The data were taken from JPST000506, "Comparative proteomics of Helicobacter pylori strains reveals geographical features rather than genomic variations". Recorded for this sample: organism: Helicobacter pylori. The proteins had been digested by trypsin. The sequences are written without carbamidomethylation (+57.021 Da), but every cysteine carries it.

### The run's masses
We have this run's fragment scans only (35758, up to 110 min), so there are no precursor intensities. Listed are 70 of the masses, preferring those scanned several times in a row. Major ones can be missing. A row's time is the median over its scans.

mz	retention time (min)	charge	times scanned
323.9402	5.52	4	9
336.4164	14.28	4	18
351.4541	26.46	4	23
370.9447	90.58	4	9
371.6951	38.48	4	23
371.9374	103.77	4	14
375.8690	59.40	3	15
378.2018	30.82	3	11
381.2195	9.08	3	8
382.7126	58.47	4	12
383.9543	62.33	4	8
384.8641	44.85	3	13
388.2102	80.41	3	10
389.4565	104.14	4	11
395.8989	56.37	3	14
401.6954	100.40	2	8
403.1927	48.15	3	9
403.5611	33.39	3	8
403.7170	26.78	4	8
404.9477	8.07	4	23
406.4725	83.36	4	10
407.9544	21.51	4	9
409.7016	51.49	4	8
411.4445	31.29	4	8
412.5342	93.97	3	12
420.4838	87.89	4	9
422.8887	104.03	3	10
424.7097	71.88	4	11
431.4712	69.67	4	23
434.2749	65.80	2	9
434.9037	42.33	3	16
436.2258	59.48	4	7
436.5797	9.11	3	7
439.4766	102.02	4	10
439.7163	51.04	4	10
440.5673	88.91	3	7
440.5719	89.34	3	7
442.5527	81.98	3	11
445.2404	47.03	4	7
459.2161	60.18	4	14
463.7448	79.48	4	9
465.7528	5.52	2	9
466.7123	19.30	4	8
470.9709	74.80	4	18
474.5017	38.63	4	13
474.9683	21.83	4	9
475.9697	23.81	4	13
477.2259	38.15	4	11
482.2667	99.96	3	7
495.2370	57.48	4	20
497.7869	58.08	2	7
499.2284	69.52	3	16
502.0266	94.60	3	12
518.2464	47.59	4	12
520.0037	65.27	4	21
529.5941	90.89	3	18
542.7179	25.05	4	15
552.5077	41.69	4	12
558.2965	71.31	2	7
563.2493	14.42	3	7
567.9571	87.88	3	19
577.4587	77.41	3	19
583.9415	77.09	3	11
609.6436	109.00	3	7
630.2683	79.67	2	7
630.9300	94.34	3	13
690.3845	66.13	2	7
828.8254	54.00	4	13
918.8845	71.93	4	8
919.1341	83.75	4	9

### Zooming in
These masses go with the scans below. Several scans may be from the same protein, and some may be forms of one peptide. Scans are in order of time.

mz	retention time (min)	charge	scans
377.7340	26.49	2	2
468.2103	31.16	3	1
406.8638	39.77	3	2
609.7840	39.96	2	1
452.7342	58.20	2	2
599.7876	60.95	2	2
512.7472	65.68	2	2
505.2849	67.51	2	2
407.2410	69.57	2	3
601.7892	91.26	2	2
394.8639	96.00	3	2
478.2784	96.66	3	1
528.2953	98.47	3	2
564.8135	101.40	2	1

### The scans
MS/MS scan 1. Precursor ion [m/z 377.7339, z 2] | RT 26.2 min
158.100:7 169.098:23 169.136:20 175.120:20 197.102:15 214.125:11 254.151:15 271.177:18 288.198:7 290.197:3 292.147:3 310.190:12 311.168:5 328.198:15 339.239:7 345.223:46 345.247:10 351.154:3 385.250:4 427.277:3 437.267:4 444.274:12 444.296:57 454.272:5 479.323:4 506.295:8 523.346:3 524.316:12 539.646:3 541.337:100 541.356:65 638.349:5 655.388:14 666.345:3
Top candidate: VNPVGLR
Confidence in the match: confident
From: Small ribosomal subunit protein uS3 (rpsC, P56010)
Assigned peaks: 175.12 y1 +R, 288.20 y2 +L, 345.22 y3 +G, 444.30 y4 +V, 541.34 y5 +P, 271.18 y5^2+, 655.39 y6 +N, 328.20 y6^2+, 311.17 b3 +VNP, 524.32 y5-NH3, 638.35 y6-NH3, 254.15 int. PVG

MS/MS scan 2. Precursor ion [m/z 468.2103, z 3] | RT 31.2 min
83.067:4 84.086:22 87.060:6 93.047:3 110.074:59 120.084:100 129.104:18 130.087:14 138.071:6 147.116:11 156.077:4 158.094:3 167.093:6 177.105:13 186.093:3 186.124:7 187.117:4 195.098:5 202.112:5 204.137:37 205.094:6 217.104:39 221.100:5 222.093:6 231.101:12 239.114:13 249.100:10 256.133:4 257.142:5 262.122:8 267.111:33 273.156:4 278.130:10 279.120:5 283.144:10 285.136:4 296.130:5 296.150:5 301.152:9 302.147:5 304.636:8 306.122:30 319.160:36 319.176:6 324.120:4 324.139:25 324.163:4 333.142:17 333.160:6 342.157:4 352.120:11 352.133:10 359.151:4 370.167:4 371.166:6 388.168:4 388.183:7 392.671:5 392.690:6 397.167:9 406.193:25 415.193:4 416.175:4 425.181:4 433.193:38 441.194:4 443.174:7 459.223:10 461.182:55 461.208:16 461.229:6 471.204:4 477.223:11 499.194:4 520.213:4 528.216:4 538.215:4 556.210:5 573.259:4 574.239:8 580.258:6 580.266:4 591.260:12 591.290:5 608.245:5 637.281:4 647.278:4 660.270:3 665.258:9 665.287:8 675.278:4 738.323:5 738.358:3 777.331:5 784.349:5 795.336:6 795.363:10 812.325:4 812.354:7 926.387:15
Top candidate: EERSYFLSDEK
Confidence in the match: doubtful
From: ATP-binding protein (HGK51_03550, A0ABD7CD40), if the peptide is right
Assigned peaks: 591.29 y5, 296.15 y5^2+, 738.36 y6 +F, 415.19 b3 +EER, 665.29 b5 +SY, 333.14 b5^2+, 812.35 b6 +F, 130.09 y1-NH3, 461.18 y4-NH3, 647.28 b5-H2O, 324.14 b5-H2O^2+, 795.34 b6-NH3, 231.10 a2, 784.35 a6

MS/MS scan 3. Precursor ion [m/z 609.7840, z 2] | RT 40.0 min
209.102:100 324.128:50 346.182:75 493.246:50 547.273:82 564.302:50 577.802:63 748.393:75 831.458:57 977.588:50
Top candidate: HADM[Oxidation]AIAFGNR
Confidence in the match: fairly confident
From: 4-hydroxy-3-methylbut-2-en-1-yl diphosphate synthase (flavodoxin) (ispG, O25342)
Assigned peaks: 346.18 y3 +GNR, 493.25 y4 +F, 209.10 b2 +HA, 324.13 b3 +D, 547.27 y5-NH3

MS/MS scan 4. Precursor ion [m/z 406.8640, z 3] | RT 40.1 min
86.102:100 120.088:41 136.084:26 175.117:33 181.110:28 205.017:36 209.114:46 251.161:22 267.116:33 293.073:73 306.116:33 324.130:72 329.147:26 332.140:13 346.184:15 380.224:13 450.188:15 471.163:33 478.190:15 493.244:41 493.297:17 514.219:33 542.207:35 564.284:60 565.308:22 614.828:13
Same neutral mass as scan 3, in a different charge state and at about the same time. Recurring here: scan 3's b3, y3 and y4.
Top candidate: HADM[Oxidation]AIAFGNR
Confidence in the match: confident
From: 4-hydroxy-3-methylbut-2-en-1-yl diphosphate synthase (flavodoxin) (ispG, O25342)
Assigned peaks: 175.12 y1 +R, 346.18 y3 +GN, 493.24 y4 +F, 564.28 y5 +A, 324.13 b3 +HAD, 471.16 b4 +M[Oxidation], 542.21 b5 +A, 306.12 b3-H2O, 514.22 b10-NH3^2+, 181.11 a2

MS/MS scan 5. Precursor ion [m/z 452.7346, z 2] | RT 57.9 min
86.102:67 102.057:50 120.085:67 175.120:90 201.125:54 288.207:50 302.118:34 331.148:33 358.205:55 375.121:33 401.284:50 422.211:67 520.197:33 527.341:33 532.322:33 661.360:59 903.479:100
Top candidate: ENEMLIR
Confidence in the match: confident
From: Flagellum-specific ATP synthase (fliI, O07025)
Assigned peaks: 175.12 y1 +R, 288.21 y2 +I, 401.28 y3 +L, 532.32 y4 +M, 661.36 y5 +E

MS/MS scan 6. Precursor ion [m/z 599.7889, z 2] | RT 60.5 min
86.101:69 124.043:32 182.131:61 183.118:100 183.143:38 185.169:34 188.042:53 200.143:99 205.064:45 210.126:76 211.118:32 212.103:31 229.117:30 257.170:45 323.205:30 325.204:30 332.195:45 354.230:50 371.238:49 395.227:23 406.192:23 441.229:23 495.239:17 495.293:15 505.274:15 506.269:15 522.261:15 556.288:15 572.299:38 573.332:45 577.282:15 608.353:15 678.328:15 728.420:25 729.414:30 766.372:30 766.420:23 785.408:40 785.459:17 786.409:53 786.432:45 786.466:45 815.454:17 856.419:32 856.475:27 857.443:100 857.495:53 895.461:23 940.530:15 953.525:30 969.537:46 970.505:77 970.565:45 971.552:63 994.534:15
Top candidate: GM[Oxidation]VESALYNAK
Confidence in the match: fairly confident
From: 4-hydroxy-3-methylbut-2-en-1-yl diphosphate synthase (flavodoxin) (ispG, O25342)
Assigned peaks: 332.20 y3 +NAK, 608.35 y5 +LY, 766.42 y7 +SA, 895.46 y8 +E, 994.53 y9 +V, 205.06 b2 +GM[Oxidation], 200.14 y2-H2O

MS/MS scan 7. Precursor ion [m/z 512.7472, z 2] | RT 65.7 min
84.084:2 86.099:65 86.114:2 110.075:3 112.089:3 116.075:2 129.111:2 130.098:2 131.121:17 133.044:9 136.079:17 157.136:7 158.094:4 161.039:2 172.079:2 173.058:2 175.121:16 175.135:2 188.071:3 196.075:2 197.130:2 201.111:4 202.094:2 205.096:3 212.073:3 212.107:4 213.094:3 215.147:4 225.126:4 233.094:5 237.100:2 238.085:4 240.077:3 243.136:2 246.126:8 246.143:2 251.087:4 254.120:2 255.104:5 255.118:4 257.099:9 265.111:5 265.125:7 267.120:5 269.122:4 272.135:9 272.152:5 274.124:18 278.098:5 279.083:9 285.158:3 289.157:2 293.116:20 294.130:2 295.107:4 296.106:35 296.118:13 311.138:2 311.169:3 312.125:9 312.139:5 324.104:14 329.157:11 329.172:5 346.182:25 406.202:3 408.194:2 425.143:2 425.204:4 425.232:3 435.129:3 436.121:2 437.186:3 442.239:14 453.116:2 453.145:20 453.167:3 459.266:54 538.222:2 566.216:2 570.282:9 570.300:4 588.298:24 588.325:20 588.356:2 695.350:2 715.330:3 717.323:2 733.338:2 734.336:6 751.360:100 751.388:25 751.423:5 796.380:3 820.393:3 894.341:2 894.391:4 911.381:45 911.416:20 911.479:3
Top candidate: ICYEIGNR
Confidence in the match: confident
From: Urease accessory protein UreE (ureE, Q09064)
Assigned peaks: 175.12 y1 +R, 289.16 y2 +N, 346.18 y3 +G, 459.27 y4 +I, 588.30 y5 +E, 751.36 y6 +Y, 911.42 y7 +C, 274.12 b2 +IC, 437.19 b3 +Y, 158.09 y1-NH3, 272.14 y2-NH3, 329.16 y3-NH3, 442.24 y4-NH3, 570.30 y5-H2O, 734.34 y6-NH3, 894.39 y7-NH3, 246.13 a2, 435.13 int. CYE-H2O, 453.15 int. CYE, 86.10 imm(L/I)

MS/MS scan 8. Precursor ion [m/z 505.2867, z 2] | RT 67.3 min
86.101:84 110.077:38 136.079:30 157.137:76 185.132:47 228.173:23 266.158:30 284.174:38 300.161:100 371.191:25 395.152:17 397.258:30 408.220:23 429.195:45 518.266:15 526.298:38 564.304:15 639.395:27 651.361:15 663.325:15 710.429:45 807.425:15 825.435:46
Top candidate: ALDAIEIHK
Confidence in the match: confident
From: Lipoprotein (HK440_03435, A0AAE7DU92)
Assigned peaks: 284.17 y2 +HK, 397.26 y3 +I, 526.30 y4 +E, 639.40 y5 +I, 710.43 y6 +A, 825.44 y7 +D, 185.13 b2 +AL, 300.16 b3 +D, 371.19 b4 +A, 807.43 y7-H2O, 157.14 a2

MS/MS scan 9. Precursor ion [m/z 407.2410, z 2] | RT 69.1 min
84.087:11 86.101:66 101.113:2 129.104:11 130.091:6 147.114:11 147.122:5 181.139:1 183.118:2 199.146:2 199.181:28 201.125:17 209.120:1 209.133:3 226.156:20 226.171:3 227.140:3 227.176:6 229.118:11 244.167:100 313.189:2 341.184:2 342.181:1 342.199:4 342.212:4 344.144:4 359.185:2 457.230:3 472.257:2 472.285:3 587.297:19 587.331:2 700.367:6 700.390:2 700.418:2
Top candidate: IIDIDPK
Confidence in the match: fairly confident
From: Small ribosomal subunit protein bS1 (rpsA, P56008)
Assigned peaks: 147.11 y1 +K, 244.17 y2 +P, 472.29 y4 +ID, 587.30 y5 +D, 700.39 y6 +I, 227.18 b2 +II, 342.20 b3 +D, 129.10 y1-H2O, 226.16 y2-H2O, 227.14 y2-NH3, 341.18 y3-H2O, 342.18 y6-NH3^2+, 199.18 a2, 201.13 int. ID-CO, 229.12 int. ID, 344.14 int. DID, 457.23 int. IDID

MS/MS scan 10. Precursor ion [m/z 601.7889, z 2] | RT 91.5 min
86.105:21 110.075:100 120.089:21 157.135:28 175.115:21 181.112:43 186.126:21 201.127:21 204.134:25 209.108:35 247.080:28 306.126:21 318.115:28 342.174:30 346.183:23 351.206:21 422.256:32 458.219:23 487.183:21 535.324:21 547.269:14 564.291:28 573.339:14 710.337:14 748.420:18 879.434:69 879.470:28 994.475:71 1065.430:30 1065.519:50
Top candidate: HADMAIAFGNR
Confidence in the match: confident
From: 4-hydroxy-3-methylbut-2-en-1-yl diphosphate synthase (flavodoxin) (ispG, O25342)
Assigned peaks: 346.18 y3 +GNR, 564.29 y5 +AF, 748.42 y7 +AI, 879.43 y8 +M, 994.48 y9 +D, 1065.52 y10 +A, 710.34 b7, 547.27 y5-NH3, 306.13 b3-H2O, 318.12 int. ADM

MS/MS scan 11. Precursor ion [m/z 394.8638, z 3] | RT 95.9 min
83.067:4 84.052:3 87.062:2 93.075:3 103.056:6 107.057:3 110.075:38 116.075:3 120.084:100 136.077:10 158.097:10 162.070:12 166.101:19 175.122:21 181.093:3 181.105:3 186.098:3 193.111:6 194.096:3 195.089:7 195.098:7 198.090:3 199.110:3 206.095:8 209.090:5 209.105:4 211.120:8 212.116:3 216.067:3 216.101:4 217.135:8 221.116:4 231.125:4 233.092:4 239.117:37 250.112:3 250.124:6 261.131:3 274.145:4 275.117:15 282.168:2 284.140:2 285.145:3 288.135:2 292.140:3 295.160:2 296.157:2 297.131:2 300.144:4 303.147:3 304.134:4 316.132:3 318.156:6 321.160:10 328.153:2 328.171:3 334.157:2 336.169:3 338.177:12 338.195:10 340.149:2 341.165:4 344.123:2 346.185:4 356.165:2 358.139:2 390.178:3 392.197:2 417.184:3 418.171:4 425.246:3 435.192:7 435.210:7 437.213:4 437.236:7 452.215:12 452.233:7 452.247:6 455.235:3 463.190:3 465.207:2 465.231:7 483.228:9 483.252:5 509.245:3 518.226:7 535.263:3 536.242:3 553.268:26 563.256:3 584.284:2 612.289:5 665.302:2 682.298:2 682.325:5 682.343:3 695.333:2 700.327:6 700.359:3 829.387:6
Top candidate: HTPFFTNYR
Confidence in the match: fairly confident
From: Elongation factor Tu (tuf, P56003)
Assigned peaks: 338.18 y2 +YR, 452.23 y3 +N, 553.27 y4 +T, 239.12 b2 +HT, 336.17 b3 +P, 483.23 b4 +F, 321.16 y2-NH3, 435.19 y3-NH3, 535.26 y4-H2O, 536.24 y4-NH3, 682.33 y5-H2O, 829.39 y6-H2O, 318.16 b3-H2O, 465.23 b4-H2O, 612.29 b5-H2O, 211.12 a2, 392.20 int. PFF, 136.08 imm(Y)

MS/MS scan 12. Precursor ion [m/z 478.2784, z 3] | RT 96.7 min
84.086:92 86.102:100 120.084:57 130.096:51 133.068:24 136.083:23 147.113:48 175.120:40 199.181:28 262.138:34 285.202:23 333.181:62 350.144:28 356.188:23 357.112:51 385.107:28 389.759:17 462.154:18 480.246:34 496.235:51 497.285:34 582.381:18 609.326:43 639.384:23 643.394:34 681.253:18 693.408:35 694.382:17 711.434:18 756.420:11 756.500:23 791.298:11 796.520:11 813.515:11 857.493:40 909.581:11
Top candidate: KRPDITIIYADK
Confidence in the match: confident
From: Glycosyltransferase RgtA/B/C/D-like domain-containing protein (B0X56_01700, A0ABD6QYN6)
Assigned peaks: 147.11 y1 +K, 262.14 y2 +D, 333.18 y3 +A, 496.24 y4 +Y, 609.33 y5 +I, 285.20 b2 +KR, 497.29 b4 +PD, 693.41 b6-H2O, 694.38 b6-NH3

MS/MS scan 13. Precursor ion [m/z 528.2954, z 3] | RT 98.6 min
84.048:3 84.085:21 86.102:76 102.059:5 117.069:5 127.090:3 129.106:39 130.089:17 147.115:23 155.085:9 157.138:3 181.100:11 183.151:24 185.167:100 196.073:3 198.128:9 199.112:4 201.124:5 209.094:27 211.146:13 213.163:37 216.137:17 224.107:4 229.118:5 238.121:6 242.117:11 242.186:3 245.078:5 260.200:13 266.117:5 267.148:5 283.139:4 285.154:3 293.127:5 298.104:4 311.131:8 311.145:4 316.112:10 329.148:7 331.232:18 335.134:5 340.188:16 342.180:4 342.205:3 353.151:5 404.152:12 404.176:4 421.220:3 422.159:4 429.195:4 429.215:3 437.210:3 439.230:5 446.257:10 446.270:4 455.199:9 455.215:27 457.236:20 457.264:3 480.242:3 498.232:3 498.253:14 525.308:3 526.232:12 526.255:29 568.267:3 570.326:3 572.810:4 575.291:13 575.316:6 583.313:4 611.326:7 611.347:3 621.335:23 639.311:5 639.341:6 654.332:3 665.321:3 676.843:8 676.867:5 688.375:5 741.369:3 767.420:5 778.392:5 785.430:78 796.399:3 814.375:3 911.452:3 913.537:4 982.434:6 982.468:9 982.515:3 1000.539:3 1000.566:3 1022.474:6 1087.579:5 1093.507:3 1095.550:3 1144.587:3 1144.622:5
Top candidate: LVEPGSSKPIEDALK
Confidence in the match: tentative
Runners-up: LVEPGSSKPIEDAIK - tentative
From: DUF953 domain-containing protein (C2R72_00835, A0A2T6Q139)
Assigned peaks for the first candidate: 147.12 y1 +K, 260.20 y2 +L, 331.23 y3 +A, 446.26 y4 +D, 688.38 y6 +IE, 785.43 y7 +P, 913.54 y8 +K, 457.26 y8^2+, 1000.57 y9 +S, 1087.58 y10 +S, 1144.62 y11 +G, 572.81 y11^2+, 621.34 y12^2+ +P, 213.16 b2 +LV, 342.21 b3 +E, 583.31 b6 +PGS, 242.19 y2-H2O, 767.42 y7-H2O, 676.87 y13-H2O^2+, 185.17 a2, 298.10 int. EDA-H2O, 316.11 int. EDA, 340.19 int. PIE, 429.20 int. IEDA, 455.22 int. PIED, 457.24 int. PGSSK

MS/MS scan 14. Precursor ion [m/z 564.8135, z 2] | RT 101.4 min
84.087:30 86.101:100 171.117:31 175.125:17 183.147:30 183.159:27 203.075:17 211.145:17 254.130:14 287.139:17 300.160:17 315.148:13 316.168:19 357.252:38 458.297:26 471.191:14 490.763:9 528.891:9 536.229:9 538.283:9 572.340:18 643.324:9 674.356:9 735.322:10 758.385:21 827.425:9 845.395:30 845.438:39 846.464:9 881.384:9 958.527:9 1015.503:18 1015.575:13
Top candidate: LGLSDANTPIK
Confidence in the match: confident
From: Endonuclease III (nth, A0A4Y4WSE6)
Assigned peaks: 357.25 y3 +PIK, 458.30 y4 +T, 572.34 y5 +N, 845.44 y8 +SDA, 958.53 y9 +L, 827.43 y8-H2O

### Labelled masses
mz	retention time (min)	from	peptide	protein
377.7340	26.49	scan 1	VNPVGLR	rpsC
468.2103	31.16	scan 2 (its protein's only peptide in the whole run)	EERSYFLSDEK (only a guess)	ATP-binding protein (A0ABD7CD40), if the peptide is right (rests on one peptide)
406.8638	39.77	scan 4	HADM[Oxidation]AIAFGNR	ispG
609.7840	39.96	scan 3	HADM[Oxidation]AIAFGNR	ispG
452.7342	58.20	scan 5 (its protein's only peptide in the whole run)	ENEMLIR	fliI (rests on one peptide)
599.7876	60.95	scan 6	GM[Oxidation]VESALYNAK	ispG
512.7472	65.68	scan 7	ICYEIGNR	ureE
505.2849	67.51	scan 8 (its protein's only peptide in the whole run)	ALDAIEIHK	Lipoprotein (A0AAE7DU92) (rests on one peptide)
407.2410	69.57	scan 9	IIDIDPK	rpsA
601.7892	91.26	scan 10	HADMAIAFGNR	ispG
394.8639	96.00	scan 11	HTPFFTNYR	tuf
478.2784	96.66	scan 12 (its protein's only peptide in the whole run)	KRPDITIIYADK	Glycosyltransferase RgtA/B/C/D-like domain-containing protein (A0ABD6QYN6) (rests on one peptide)
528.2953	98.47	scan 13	LVEPGSSKPIEDALK (I or L uncertain)	DUF953 domain-containing protein (A0A2T6Q139)
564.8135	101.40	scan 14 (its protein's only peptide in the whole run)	LGLSDANTPIK	nth (rests on one peptide)

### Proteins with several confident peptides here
- Scans 3, 4, 6 and 10: 2 peptides of 4-hydroxy-3-methylbut-2-en-1-yl diphosphate synthase (flavodoxin) (ispG, O25342). These scans cover residues 150-160 and 309-319 of its 359 residues.